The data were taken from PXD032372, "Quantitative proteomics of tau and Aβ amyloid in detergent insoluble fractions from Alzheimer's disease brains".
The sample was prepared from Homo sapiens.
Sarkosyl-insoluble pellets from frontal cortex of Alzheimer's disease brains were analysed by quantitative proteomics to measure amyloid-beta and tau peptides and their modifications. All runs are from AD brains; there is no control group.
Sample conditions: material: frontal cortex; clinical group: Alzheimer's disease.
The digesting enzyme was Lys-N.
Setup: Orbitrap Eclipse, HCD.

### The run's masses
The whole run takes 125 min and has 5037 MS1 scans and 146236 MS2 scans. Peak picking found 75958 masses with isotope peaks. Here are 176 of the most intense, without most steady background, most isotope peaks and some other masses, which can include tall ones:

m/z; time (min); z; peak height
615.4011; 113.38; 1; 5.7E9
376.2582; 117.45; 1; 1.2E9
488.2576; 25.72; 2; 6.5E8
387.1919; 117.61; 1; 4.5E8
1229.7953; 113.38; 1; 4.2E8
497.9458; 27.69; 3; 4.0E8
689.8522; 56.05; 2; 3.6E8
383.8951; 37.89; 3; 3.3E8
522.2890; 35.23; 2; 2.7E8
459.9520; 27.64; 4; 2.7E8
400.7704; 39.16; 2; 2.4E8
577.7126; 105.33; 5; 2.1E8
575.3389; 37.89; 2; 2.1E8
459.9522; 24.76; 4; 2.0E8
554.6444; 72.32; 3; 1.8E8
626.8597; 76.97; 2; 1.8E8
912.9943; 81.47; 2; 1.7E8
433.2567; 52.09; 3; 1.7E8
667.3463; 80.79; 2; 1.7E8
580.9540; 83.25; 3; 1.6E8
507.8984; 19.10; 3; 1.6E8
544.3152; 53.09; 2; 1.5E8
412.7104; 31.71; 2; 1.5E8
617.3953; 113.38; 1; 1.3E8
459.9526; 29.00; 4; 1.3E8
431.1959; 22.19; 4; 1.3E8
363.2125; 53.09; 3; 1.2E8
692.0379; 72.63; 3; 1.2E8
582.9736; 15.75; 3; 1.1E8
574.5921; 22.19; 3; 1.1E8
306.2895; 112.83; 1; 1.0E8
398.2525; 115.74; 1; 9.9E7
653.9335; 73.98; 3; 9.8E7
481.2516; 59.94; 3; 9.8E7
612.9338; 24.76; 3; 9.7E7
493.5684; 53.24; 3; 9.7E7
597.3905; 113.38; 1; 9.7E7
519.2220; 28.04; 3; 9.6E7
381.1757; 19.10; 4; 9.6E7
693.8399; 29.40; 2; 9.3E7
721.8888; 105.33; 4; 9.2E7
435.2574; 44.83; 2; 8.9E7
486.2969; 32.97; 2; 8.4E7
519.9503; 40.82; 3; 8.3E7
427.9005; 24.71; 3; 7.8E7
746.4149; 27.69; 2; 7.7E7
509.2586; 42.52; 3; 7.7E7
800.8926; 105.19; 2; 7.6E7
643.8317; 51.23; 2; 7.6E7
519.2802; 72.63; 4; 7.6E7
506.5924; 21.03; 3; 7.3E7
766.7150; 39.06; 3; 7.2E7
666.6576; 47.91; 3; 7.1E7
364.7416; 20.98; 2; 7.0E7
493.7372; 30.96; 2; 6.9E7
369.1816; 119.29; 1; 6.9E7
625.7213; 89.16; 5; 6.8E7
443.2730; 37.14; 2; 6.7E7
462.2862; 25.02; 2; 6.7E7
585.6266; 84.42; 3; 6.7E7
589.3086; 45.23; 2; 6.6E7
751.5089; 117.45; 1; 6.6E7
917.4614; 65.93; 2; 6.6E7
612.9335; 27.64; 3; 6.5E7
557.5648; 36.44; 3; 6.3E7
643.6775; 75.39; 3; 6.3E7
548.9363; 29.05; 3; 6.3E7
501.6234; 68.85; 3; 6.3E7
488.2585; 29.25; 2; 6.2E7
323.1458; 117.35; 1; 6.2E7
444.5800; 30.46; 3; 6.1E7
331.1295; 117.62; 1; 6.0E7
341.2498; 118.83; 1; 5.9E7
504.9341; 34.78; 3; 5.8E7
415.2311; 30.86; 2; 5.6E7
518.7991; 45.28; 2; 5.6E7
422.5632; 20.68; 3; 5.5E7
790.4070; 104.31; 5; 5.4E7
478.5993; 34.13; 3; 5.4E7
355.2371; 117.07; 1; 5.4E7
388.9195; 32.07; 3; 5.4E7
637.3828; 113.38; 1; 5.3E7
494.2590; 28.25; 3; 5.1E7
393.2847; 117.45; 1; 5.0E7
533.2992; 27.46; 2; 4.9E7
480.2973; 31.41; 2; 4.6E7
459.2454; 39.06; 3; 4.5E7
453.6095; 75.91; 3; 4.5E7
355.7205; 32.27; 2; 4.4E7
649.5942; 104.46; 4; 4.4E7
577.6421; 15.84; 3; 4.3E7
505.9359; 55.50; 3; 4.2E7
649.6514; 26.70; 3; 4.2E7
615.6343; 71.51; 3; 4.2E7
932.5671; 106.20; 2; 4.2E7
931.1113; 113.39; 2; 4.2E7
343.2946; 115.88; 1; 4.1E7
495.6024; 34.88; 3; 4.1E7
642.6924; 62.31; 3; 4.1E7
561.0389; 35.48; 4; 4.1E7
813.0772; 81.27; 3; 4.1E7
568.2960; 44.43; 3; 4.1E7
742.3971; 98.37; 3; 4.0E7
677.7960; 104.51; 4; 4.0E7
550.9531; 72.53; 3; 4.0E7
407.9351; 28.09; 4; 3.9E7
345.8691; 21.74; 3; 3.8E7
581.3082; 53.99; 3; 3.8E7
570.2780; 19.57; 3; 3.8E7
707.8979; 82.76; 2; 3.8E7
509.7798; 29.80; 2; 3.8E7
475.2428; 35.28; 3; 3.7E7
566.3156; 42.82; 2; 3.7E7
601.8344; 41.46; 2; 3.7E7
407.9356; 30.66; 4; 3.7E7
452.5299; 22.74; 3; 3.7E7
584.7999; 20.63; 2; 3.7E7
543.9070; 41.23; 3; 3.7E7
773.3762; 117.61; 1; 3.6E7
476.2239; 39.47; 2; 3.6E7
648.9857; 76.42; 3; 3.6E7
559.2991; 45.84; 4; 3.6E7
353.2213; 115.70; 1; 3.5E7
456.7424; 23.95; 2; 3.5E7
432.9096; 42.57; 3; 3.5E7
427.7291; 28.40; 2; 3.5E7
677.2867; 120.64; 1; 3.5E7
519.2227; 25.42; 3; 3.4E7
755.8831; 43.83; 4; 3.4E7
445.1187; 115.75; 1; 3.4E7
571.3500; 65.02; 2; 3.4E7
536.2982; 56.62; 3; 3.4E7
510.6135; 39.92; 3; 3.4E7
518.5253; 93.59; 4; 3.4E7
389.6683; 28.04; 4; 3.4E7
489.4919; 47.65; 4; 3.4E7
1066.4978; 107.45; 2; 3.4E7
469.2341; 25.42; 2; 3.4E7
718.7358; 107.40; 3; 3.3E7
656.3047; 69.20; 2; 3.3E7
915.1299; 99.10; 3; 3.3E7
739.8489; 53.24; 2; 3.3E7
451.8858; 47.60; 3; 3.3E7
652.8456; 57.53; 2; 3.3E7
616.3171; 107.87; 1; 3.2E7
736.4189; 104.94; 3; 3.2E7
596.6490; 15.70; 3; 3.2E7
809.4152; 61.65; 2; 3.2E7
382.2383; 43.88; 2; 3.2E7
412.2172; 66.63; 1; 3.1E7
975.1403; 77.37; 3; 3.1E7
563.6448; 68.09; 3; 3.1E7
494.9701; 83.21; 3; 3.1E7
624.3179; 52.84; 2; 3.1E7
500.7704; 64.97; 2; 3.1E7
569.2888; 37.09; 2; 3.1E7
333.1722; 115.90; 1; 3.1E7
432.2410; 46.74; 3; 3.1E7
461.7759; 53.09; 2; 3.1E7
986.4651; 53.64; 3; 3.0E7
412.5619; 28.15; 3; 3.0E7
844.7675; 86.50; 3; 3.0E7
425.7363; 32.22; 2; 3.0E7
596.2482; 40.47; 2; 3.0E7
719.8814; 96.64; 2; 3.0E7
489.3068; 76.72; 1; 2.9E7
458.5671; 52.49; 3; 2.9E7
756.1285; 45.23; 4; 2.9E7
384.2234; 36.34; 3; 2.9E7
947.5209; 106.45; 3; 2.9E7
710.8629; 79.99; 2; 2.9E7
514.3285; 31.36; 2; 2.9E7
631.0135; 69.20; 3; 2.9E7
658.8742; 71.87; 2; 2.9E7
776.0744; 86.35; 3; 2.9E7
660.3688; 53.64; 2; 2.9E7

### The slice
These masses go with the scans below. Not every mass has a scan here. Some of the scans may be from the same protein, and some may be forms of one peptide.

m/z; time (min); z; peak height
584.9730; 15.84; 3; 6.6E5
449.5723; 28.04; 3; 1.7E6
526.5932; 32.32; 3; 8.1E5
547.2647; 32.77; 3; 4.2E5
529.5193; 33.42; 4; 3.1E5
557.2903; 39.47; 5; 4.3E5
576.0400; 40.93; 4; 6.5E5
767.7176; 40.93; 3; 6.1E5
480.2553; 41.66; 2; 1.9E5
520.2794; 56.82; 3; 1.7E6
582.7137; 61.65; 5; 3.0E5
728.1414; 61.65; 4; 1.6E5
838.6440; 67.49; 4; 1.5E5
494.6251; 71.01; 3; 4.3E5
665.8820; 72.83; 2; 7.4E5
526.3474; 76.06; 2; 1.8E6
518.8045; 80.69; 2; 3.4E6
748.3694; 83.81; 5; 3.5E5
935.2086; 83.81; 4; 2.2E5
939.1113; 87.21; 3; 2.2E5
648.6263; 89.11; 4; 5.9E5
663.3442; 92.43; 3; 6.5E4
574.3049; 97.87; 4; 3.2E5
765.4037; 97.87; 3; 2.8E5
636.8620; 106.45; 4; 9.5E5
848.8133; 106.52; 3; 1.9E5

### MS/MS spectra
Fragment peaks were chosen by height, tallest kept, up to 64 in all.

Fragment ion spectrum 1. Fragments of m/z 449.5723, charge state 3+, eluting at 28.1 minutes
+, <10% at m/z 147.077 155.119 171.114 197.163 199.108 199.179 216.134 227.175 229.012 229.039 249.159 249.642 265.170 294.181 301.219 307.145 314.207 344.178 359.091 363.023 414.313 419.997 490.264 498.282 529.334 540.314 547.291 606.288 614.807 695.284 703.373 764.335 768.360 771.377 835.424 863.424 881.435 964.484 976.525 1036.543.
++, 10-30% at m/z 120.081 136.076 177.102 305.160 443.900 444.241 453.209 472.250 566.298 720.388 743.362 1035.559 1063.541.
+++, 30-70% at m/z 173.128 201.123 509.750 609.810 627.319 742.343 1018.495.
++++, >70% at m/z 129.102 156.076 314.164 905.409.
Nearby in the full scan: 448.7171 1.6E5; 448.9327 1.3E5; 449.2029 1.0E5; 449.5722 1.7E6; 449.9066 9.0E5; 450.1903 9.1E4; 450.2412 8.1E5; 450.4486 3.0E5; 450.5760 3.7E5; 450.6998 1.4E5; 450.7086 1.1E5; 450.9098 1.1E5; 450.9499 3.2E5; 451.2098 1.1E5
Assigned peaks: 156.076 y1 +H; 498.282 y4 +RSV; 249.642 y4(2+); 627.319 y5 +E; 314.164 y5(2+); 742.343 y6 +D; 905.409 y7 +Y; 453.209 y7(2+); 1018.495 y8 +L; 509.750 y8(2+); 566.298 y9(2+) +I; 609.810 y10(2+) +S; 216.134 b2 +KS; 720.388 b6; 305.160 y5-18(2+); 199.108 b2-17; 294.181 b5-18(2+); 703.373 b6-17; 301.219 a3; 443.900 precursor-17(3+); 173.128 int. SI-28; 199.179 int. IL-28; 201.123 int. SI; 227.175 int. IL; 314.207 int. SIL; 472.250 int. ERSV; 136.076 immonium Y
Ranking: {"KSILYDERSVH": "99%"}

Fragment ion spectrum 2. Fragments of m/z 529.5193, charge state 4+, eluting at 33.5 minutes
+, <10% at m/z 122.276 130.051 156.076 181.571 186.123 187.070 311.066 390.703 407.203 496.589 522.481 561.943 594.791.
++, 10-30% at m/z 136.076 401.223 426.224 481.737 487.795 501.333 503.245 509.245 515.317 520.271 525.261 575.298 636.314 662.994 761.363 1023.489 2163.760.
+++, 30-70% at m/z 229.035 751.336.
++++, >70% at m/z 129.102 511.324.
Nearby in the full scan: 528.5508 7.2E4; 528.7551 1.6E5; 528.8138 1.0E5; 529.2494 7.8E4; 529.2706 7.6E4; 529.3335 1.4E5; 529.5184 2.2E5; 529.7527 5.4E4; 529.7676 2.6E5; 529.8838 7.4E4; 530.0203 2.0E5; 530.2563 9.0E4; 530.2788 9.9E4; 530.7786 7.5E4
Assigned peaks: 636.314 y5; 751.336 y6 +D; 1023.489 y9 +SGK; 761.363 y14(2+); 662.994 y19(3+); 186.123 b2 +KG; 390.703 b8(2+); 426.224 b9(2+) +A; 130.051 y1-17; 503.245 y9-18(2+); 481.737 b10-17(2+); 525.261 precursor-17(4+)
Ranking: {"KGGTLHADAQLSGKDADRFQ": "90%"}

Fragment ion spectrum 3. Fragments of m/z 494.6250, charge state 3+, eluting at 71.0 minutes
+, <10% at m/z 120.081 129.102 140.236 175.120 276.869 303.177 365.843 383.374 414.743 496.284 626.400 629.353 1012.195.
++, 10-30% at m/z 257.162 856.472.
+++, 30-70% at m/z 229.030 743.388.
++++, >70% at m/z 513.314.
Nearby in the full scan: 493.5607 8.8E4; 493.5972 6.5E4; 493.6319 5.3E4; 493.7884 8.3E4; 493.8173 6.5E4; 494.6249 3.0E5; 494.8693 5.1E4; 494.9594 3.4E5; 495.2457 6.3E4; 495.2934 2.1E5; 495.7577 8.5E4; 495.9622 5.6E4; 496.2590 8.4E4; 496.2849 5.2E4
Assigned peaks: 175.120 y1 +R; 303.177 y2 +Q; 513.314 y4 +PL; 257.162 y4(2+); 626.400 y5 +I; 629.353 b6; 743.388 b7 +N; 856.472 b8 +I; 496.284 y4-17
Ranking: {"KGLLGC(+57.02)NIIPLQR": "99%"}

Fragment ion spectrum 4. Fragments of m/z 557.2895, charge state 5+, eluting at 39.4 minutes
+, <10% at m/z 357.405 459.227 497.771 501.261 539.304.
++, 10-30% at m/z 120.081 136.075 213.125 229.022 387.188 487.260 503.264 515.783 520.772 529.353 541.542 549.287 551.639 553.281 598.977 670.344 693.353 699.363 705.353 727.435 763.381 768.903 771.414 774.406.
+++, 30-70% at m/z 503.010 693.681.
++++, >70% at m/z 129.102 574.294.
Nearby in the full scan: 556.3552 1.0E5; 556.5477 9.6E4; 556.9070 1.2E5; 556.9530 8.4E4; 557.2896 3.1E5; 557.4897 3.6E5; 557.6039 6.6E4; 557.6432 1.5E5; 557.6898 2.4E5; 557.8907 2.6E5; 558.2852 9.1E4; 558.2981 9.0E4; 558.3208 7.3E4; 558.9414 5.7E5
Assigned peaks: 487.260 y4; 574.294 y5 +S; 774.406 y7 +SL; 768.903 y14(2+); 515.783 b9(2+); 501.261 b14(3+); 598.977 b16(3+) +RH; 670.344 b18(3+) +VD; 699.363 b19(3+) +S; 771.414 b7-17; 459.227 int. SQRS; 549.287 int. PSARH; 120.081 immonium F
Ranking: {"KFQDLGVKNSEPSARHVDSLSQRSP": "90%"}

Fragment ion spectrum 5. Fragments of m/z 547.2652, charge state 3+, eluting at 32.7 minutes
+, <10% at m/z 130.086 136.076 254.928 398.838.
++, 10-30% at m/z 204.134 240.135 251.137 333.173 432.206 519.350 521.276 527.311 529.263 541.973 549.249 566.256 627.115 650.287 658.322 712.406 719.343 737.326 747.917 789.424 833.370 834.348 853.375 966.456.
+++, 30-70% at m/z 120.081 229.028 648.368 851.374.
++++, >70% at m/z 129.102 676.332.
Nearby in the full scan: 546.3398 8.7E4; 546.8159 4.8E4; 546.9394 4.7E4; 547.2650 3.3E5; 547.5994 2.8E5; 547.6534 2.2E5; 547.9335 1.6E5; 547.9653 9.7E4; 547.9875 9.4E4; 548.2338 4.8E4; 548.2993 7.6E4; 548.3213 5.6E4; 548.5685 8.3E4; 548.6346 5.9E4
Assigned peaks: 204.134 y2 +KG; 333.173 y3 +E; 549.249 y5 +DT; 650.287 y6 +T; 737.326 y7 +S; 851.374 y8 +N; 432.206 b4; 529.263 b5 +P; 676.332 b6 +F; 789.424 b7 +I; 833.370 y8-18; 834.348 y8-17; 240.135 b2-18; 658.322 b6-18; 120.081 immonium F
Ranking: {"KESSPFINSTDTEKG": "99%"}

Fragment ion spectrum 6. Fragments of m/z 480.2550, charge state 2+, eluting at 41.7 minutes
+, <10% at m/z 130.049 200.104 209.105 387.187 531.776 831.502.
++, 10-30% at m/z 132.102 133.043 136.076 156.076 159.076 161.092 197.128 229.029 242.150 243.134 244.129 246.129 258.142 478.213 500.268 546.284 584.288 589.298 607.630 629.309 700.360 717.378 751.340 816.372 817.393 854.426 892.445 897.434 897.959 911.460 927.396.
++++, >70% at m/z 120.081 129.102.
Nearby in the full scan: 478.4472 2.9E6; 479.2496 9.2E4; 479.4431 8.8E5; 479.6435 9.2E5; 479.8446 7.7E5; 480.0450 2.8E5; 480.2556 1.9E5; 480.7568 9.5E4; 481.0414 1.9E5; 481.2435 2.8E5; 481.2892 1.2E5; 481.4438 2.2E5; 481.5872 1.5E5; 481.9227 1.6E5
Assigned peaks: 132.102 y1 +I; 258.142 b2 +KE; 387.187 b3 +E; 500.268 b4 +I; 629.309 b5 +E; 700.360 b6 +A; 242.150 y2-18; 243.134 y2-17
Ranking: {"KEEIEAQI": "95%"}

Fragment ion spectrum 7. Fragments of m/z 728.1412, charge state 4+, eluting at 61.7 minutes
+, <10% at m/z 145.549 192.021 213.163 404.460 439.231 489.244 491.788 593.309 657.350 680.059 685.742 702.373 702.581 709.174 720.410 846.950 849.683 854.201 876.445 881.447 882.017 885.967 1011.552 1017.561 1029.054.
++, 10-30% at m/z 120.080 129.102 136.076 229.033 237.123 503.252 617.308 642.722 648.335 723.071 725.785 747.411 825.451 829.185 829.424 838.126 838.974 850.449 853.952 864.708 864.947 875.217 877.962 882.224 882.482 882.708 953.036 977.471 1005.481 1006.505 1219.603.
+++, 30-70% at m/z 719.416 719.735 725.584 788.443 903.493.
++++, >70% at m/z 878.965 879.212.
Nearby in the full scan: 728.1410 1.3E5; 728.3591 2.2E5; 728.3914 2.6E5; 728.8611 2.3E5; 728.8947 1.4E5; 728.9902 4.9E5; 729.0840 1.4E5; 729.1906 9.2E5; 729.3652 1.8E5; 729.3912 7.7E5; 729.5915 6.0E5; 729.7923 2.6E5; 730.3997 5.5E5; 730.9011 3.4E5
Assigned peaks: 788.443 y14(2+); 838.974 y15(2+) +T; 903.493 y16(2+) +E; 953.036 y17(2+) +V; 1017.561 y18(2+) +E; 648.335 b5; 747.411 b6 +V; 876.445 b7 +E; 1005.481 b8 +E; 503.252 b8(2+); 617.308 b10(2+) +VE; 719.416 a6; 120.080 immonium F
Ranking: {"KRSFEVEEVETPNSTPPRRVQTPLL": "90%"}

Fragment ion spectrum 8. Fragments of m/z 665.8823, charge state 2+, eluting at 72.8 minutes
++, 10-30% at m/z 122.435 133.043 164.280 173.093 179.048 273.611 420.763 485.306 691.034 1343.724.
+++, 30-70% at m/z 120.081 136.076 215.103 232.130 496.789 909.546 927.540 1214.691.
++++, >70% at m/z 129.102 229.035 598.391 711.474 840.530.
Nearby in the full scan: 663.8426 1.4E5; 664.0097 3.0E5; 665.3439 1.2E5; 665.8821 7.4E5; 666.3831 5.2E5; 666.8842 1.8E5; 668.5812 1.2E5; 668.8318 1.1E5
Assigned peaks: 232.130 y2 +NV; 485.306 b5; 598.391 b6 +L; 711.474 b7 +L; 840.530 b8 +E; 420.763 b8(2+); 927.540 b9 +S; 215.103 y2-17; 909.546 b9-18; 173.093 int. TA
Ranking: {"KLTAALLESTANV": "99%"}

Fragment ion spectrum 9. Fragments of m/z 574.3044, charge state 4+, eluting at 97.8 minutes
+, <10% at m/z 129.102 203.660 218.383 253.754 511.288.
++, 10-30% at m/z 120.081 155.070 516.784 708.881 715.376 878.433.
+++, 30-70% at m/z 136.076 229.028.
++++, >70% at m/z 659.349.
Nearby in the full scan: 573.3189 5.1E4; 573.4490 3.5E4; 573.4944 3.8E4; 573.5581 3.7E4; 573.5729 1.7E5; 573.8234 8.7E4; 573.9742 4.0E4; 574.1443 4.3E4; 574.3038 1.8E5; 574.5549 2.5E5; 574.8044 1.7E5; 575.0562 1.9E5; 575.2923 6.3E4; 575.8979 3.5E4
Assigned peaks: 516.784 y8(2+); 659.349 y11(2+) +GID; 708.881 y12(2+) +V; 511.288 b5; 715.376 b7 +FG; 878.433 b8 +Y; 120.081 immonium F; 136.076 immonium Y
Ranking: {"KAPVDFGYVGIDSILEQMRR": "90%"}

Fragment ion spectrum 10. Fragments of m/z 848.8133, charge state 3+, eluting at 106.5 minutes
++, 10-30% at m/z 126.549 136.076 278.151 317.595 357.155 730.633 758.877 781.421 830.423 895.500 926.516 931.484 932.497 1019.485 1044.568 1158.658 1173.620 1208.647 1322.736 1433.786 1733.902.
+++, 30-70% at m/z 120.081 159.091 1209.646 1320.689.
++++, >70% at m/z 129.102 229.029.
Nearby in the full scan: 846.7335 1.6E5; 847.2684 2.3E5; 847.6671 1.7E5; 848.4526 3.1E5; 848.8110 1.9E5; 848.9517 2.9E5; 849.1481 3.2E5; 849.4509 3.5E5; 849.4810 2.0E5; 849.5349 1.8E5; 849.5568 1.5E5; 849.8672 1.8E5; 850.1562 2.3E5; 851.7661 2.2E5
Assigned peaks: 830.423 y7; 931.484 y8 +T; 1044.568 y9 +L; 1173.620 y10 +E; 1320.689 y11 +F; 1433.786 y12 +I; 781.421 y13(2+) +K; 1733.902 y15 +DG; 1208.647 y21(2+); 120.081 immonium F
Ranking: {"KTLLEILDGKIFELTELRDNLA": "90%"}

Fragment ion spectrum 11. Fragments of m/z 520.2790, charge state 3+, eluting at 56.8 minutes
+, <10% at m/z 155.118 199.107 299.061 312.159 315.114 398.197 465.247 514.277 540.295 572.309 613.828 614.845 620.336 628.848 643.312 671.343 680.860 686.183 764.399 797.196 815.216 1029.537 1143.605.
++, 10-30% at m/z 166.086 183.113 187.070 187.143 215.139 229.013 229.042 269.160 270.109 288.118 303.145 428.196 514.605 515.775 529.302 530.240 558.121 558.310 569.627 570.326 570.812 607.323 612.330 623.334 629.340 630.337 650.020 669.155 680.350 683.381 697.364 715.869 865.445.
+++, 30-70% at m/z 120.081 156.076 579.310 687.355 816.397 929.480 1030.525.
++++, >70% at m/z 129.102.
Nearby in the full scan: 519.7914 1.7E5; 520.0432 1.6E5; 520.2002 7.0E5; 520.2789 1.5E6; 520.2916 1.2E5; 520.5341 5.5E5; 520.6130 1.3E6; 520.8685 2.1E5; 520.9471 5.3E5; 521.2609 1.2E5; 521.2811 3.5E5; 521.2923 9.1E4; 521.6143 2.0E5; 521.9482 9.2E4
Assigned peaks: 166.086 y1 +F; 303.145 y2 +H; 558.310 y4 +RV; 687.355 y5 +E; 816.397 y6 +E; 929.480 y7 +L; 465.247 y7(2+); 1030.525 y8 +T; 515.775 y8(2+); 1143.605 y9 +L; 572.309 y9(2+); 680.350 y11(2+) +DT; 715.869 y12(2+) +A; 529.302 b5; 630.337 b6 +T; 579.310 b10(2+); 628.848 b11(2+) +V; 697.364 b12(2+) +H; 613.828 y10-18(2+); 671.343 y11-18(2+); 183.113 b2-17; 398.197 b4-18; 612.330 b6-18; 620.336 b11-17(2+); 514.277 precursor-18(3+); 514.605 precursor-17(3+); 187.070 int. AD; 187.143 int. TL-28; 215.139 int. TL; 270.109 int. ADT-18; 288.118 int. ADT; 120.081 immonium F
Ranking: {"KADTLTLEERVHF": "99%"}

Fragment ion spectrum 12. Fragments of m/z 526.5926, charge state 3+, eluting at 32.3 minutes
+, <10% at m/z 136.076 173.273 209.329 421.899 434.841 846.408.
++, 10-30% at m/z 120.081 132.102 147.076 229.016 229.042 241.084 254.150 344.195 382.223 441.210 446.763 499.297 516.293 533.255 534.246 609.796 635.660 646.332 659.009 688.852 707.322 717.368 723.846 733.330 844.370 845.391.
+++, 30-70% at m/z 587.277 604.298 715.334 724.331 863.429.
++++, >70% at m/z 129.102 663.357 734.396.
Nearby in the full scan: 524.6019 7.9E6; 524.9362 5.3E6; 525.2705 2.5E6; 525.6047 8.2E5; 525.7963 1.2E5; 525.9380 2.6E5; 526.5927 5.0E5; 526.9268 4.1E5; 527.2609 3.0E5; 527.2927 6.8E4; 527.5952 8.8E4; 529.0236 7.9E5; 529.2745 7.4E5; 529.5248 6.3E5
Assigned peaks: 132.102 y1 +L; 516.293 y4 +RNN; 663.357 y5 +F; 734.396 y6 +A; 863.429 y7 +E; 344.195 b3 +KSQ; 587.277 b5 +NE; 715.334 b6 +Q; 844.370 b7 +E; 609.796 b10(2+) +AFR; 723.846 b12(2+) +NN; 646.332 y5-17; 717.368 y6-17; 846.408 y7-17; 441.210 b4-17; 120.081 immonium F
Ranking: {"KSQNEQEAFRNNL": "99%"}

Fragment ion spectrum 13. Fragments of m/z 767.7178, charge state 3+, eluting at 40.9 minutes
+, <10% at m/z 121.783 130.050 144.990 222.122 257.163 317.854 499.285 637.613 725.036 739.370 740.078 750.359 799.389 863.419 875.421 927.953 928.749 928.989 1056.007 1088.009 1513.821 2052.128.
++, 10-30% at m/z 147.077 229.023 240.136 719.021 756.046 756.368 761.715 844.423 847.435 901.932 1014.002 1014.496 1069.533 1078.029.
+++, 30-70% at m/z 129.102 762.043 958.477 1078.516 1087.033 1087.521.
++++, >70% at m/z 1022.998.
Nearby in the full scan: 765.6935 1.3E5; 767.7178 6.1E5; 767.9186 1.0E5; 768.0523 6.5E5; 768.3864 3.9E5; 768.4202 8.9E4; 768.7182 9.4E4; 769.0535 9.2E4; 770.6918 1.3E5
Assigned peaks: 147.077 y1 +Q; 847.435 y7; 844.423 y14(2+); 901.932 y15(2+) +D; 958.477 y16(2+) +I; 1022.998 y17(2+) +E; 1087.033 y18(2+) +Q; 257.163 b2 +KQ; 499.285 b4 +EI; 799.389 b7 +DNA; 1078.029 b18(2+); 130.050 y1-17; 1087.521 y9-17; 1014.002 y17-18(2+); 1014.496 y17-17(2+); 1078.516 y18-17(2+); 240.136 b2-17; 1069.533 b18-17(2+); 761.715 precursor-18(3+); 762.043 precursor-17(3+)
Ranking: {"KQEIDNARELQEQRDSLTQ": "90%"}

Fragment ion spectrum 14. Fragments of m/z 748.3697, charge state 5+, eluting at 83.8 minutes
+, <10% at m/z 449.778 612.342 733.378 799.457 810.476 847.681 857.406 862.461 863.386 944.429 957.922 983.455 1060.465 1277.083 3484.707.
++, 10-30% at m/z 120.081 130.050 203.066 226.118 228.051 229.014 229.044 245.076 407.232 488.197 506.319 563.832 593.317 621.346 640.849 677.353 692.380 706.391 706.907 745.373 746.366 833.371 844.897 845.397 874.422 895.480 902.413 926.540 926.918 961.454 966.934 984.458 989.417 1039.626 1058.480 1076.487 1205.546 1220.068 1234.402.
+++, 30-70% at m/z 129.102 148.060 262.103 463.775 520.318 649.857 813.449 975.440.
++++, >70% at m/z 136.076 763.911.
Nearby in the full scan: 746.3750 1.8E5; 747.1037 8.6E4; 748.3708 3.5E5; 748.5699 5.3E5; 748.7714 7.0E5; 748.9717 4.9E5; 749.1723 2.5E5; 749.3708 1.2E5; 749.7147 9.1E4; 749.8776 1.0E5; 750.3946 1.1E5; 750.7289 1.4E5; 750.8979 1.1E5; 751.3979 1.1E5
Assigned peaks: 148.060 y1 +E; 262.103 y2 +N; 874.422 y7; 961.454 y8 +S; 1076.487 y9 +D; 926.918 y15(2+); 975.440 y16(2+) +P; 813.449 b7; 407.232 b7(2+); 926.540 b8 +L; 463.775 b8(2+); 1039.626 b9 +L; 520.318 b9(2+); 563.832 b10(2+) +S; 621.346 b11(2+) +N(+0.98); 649.857 b12(2+) +G; 706.391 b13(2+) +I; 763.911 b14(2+) +D; 130.050 y1-18; 245.076 y2-17; 612.342 y5-18; 857.406 y7-17; 944.429 y8-17; 1058.480 y9-18; 966.934 y16-17(2+); 120.081 b2-18(2+); 640.849 b12-18(2+); 203.066 int. SN(+0.98); 226.118 int. PQ; 136.076 immonium Y
Ranking: {"KQRITADLLSN(+0.98)GIDVYPQKEFDEDSEDRLVNE": "98%"}

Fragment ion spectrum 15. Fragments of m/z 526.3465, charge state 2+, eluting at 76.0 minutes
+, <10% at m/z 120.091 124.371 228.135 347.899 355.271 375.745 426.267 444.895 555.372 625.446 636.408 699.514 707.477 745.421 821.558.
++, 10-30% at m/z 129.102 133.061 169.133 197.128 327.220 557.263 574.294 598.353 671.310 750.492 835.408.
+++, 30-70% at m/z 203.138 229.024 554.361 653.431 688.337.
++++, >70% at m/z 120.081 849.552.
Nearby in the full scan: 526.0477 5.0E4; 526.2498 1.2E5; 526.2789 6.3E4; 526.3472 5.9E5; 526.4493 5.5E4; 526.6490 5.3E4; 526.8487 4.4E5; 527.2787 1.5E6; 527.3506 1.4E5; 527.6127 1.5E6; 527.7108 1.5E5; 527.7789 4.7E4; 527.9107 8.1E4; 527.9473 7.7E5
Assigned peaks: 203.138 y2 +IA; 554.361 b5; 653.431 b6 +V; 327.220 b6(2+); 375.745 b7(2+) +P; 849.552 b8 +V; 636.408 b6-17; 821.558 a8; 426.267 int. VVNI
Ranking: {"KVVNIVPVIA": "90%"}
Looks chimeric with: KLLQDFFNGRDLN, charge 3, m/z 527.28; its peaks: 133.061 y1; 355.271 b3; 574.294 y5; 598.353 b5; 688.337 y6; 745.421 b6

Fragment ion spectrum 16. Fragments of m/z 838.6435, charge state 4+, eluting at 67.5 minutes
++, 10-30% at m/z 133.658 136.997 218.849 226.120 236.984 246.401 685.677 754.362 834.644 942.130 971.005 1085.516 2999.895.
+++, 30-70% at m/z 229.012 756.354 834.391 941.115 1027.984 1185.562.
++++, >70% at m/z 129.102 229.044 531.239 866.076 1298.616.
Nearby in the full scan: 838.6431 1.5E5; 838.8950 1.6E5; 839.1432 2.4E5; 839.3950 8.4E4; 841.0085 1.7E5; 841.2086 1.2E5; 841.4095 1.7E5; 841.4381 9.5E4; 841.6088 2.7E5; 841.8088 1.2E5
Assigned peaks: 685.677 y18(3+); 1085.516 y19(2+) +D; 1185.562 y21(2+) +EA; 1298.616 y23(2+) +PE; 866.076 y23(3+); 941.115 y25(3+) +PQ; 531.239 b5; 756.354 b7 +PQ; 834.391 precursor-17(4+); 226.120 int. PQ; 834.644 precursor-17(4+) M+1
Ranking: {"KEASDPQPEEADGGLKSWRESC(+57.02)DSALRAYV": "60%"}

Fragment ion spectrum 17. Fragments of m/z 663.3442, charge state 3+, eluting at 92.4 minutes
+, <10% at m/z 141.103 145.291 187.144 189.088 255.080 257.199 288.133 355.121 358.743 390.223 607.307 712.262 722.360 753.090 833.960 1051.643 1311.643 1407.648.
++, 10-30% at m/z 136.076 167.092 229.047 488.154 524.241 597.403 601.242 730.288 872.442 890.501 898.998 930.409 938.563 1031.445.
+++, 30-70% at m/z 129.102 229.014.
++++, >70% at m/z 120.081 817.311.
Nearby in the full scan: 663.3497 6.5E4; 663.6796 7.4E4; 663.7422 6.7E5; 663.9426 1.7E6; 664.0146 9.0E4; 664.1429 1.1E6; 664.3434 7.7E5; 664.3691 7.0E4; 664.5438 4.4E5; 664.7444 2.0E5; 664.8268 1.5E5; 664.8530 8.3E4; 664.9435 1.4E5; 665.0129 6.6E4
Assigned peaks: 872.442 y7; 607.307 y10(2+) +EVL; 257.199 b2 +KK; 129.102 b2(2+)
Ranking: {"KKM(+15.99)LEEEVLNLKTHME": "50%", "KKMLEEEVLNLKTHM(+15.99)E": "10%"}
Too few site-determining ions to place the modification firmly.

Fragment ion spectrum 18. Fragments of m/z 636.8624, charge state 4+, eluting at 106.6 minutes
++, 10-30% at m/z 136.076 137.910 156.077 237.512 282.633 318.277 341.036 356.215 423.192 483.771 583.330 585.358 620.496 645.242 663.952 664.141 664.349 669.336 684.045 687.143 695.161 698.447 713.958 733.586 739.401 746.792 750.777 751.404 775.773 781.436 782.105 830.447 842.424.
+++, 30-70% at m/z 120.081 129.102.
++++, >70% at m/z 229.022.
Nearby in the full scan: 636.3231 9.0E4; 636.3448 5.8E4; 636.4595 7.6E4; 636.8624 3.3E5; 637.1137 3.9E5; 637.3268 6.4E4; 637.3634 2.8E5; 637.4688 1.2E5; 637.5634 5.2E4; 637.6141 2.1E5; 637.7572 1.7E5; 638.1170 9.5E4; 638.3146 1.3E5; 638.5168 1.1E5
Assigned peaks: 830.447 y7; 781.436 y13(2+); 585.358 b5; 698.447 b6 +I; 483.771 b9-17(2+); 120.081 immonium F
Ranking: {"KTLLEILDGKIFELTELRDNLA": "60%"}

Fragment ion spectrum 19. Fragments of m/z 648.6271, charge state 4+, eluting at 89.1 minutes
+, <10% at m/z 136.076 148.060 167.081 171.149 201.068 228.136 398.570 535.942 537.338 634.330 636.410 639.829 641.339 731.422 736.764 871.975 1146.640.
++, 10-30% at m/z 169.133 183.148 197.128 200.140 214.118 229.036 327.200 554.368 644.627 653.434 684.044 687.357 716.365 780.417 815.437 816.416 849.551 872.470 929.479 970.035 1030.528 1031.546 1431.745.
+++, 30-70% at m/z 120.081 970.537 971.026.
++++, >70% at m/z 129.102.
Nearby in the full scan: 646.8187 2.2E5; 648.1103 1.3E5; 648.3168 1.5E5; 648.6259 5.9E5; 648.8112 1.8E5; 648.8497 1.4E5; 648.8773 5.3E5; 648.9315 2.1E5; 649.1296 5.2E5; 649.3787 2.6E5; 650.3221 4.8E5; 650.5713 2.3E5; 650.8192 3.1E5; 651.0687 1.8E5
Against scan 11, this peptide measures about 1032.66 Da heavier. Shared peaks include scan 11's y5, y6, y7 and y8.
Assigned peaks: 687.357 y5; 816.416 y6 +E; 929.479 y7 +L; 1030.528 y8 +T; 815.437 y14(2+); 871.975 y15(2+) +I; 970.035 y17(2+) +PV; 554.368 b5; 653.434 b6 +V; 849.551 b8 +PV; 537.338 b5-17; 636.410 b6-17; 327.200 int. VNI; 120.081 immonium F; 872.470 y15(2+) M+1
Ranking: {"KVVNIVPVIAKADTLTLEERVHF": "90%"}

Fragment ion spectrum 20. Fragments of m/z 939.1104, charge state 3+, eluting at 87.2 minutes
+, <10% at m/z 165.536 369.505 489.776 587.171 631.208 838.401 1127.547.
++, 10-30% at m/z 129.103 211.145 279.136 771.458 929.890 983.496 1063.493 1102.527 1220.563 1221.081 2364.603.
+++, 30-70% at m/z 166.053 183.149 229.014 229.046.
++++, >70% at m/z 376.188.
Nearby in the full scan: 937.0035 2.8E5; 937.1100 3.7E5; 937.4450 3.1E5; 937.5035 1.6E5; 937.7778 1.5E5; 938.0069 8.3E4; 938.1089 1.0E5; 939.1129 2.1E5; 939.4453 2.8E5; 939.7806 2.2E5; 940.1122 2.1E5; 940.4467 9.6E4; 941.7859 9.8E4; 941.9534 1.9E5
Assigned peaks: 166.053 y1 +M(+15.99); 279.136 y2 +I; 376.188 y3 +P; 771.458 b7; 983.496 b18(2+); 1063.493 b19(2+) +C(+57.02); 1220.563 b21(2+) +WQ; 183.149 int. PI-28; 211.145 int. PI
Ranking: {"KLTVIDTPGFGDHINNENC(+57.02)WQPIM(+15.99)": "90%"}

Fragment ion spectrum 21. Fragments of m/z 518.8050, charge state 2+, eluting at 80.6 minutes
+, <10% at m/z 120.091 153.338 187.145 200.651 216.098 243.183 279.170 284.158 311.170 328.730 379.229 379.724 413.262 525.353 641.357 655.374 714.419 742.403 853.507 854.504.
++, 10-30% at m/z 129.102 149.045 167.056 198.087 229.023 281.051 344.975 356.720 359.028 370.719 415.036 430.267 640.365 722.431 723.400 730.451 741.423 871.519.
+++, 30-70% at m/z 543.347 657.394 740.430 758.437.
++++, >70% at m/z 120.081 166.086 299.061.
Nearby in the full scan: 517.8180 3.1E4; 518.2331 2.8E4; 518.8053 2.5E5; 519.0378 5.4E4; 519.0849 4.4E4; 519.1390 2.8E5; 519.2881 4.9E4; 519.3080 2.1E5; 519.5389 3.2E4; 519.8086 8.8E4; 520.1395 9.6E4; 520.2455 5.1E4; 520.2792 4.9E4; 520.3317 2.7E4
Assigned peaks: 166.086 y1 +F; 279.170 y2 +L; 430.267 b4; 543.347 b5 +I; 657.394 b6 +N; 758.437 b7 +T; 379.724 b7(2+); 871.519 b8 +L; 640.365 b6-17; 740.430 b7-18; 741.423 b7-17; 370.719 b7-18(2+); 853.507 b8-18; 854.504 b8-17; 198.087 int. NT-18; 216.098 int. NT; 120.081 immonium F
Ranking: {"KSTLINTLF": "99%"}

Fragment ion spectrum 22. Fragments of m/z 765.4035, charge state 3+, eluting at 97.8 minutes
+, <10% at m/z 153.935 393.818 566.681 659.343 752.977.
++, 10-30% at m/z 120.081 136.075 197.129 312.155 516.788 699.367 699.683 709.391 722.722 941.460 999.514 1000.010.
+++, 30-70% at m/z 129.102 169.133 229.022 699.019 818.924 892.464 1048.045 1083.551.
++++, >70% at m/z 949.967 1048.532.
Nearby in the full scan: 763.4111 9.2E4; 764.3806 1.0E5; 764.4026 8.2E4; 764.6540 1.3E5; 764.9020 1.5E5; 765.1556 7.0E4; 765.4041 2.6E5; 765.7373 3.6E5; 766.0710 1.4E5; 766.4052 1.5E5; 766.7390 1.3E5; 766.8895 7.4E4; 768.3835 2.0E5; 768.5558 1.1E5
Assigned peaks: 516.788 y8(2+); 659.343 y11(2+) +GID; 818.924 y14(2+) +GYV; 892.464 y15(2+) +F; 949.967 y16(2+) +D; 999.514 y17(2+) +V; 1048.045 y18(2+) +P; 1083.551 y19(2+) +A; 941.460 y16-17(2+); 169.133 int. PV-28; 197.129 int. PV; 312.155 int. PVD; 120.081 immonium F; 136.075 immonium Y; 1000.010 y17(2+) M+1
Ranking: {"KAPVDFGYVGIDSILEQMRR": "90%"}

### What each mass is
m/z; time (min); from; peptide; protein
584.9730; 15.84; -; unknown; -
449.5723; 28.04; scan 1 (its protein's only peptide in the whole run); KSILYDERSVH; PSMA2 (rests on one peptide)
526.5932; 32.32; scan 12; KSQNEQEAFRNNL; HOMER1
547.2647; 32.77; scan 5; KESSPFINSTDTEKG; SLC12A5
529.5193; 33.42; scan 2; KGGTLHADAQLSGKDADRFQ; CADPS2
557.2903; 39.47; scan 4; KFQDLGVKNSEPSARHVDSLSQRSP; SEPTIN9
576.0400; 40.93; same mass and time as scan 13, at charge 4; KQEIDNARELQEQRDSLTQ; HOMER1
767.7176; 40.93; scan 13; KQEIDNARELQEQRDSLTQ; HOMER1
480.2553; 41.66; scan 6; KEEIEAQI; PSMD9
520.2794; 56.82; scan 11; KADTLTLEERVHF; SEPTIN9
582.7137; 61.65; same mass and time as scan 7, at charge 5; KRSFEVEEVETPNSTPPRRVQTPLL; SEPTIN9
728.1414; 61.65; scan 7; KRSFEVEEVETPNSTPPRRVQTPLL; SEPTIN9
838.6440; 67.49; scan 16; KEASDPQPEEADGGLKSWRESC(+57.02)DSALRAYV (uncertain); CAPZA1, if the peptide is right
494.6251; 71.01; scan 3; KGLLGC(+57.02)NIIPLQR; PSMD9
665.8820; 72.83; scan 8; KLTAALLESTANV; HOMER1
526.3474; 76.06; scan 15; KVVNIVPVIA; SEPTIN9
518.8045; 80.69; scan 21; KSTLINTLF; SEPTIN9
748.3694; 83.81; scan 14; KQRITADLLSN(+0.98)GIDVYPQKEFDEDSEDRLVNE; SEPTIN9
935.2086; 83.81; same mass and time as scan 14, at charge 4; KQRITADLLSN(+0.98)GIDVYPQKEFDEDSEDRLVNE; SEPTIN9
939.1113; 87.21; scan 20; KLTVIDTPGFGDHINNENC(+57.02)WQPIM(+15.99); SEPTIN9
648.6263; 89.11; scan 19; KVVNIVPVIAKADTLTLEERVHF; SEPTIN9
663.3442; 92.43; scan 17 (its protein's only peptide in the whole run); KKM(+15.99)LEEEVLNLKTHME (uncertain); ANKRD18A, if the peptide is right (rests on one peptide)
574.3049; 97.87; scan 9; KAPVDFGYVGIDSILEQMRR; SEPTIN9
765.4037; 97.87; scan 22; KAPVDFGYVGIDSILEQMRR; SEPTIN9
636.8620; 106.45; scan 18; KTLLEILDGKIFELTELRDNLA (uncertain); HOMER1, if the peptide is right
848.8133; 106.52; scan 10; KTLLEILDGKIFELTELRDNLA; HOMER1

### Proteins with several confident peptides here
- Scans 3 and 6: 2 peptides of 26S proteasome non-ATPase regulatory subunit 9 (PSMD9, O00233). These scans cover residues 30-37 and 211-223 of its 223 residues.
- Scans 4, 7, 9, 11, 14, 15, 19, 20, 21 and 22: 9 peptides of Septin-9 (SEPTIN9, Q9UHD8). These scans cover residues 28-52, 62-86, 271-290, 311-319, 357-380 and 435-489 of its 586 residues.
- Scans 8, 10, 12 and 13: 4 peptides of Homer protein homolog 1 (HOMER1, Q86YM7). These scans cover residues 196-208, 271-289 and 314-348 of its 354 residues. Scan 18 may belong here too.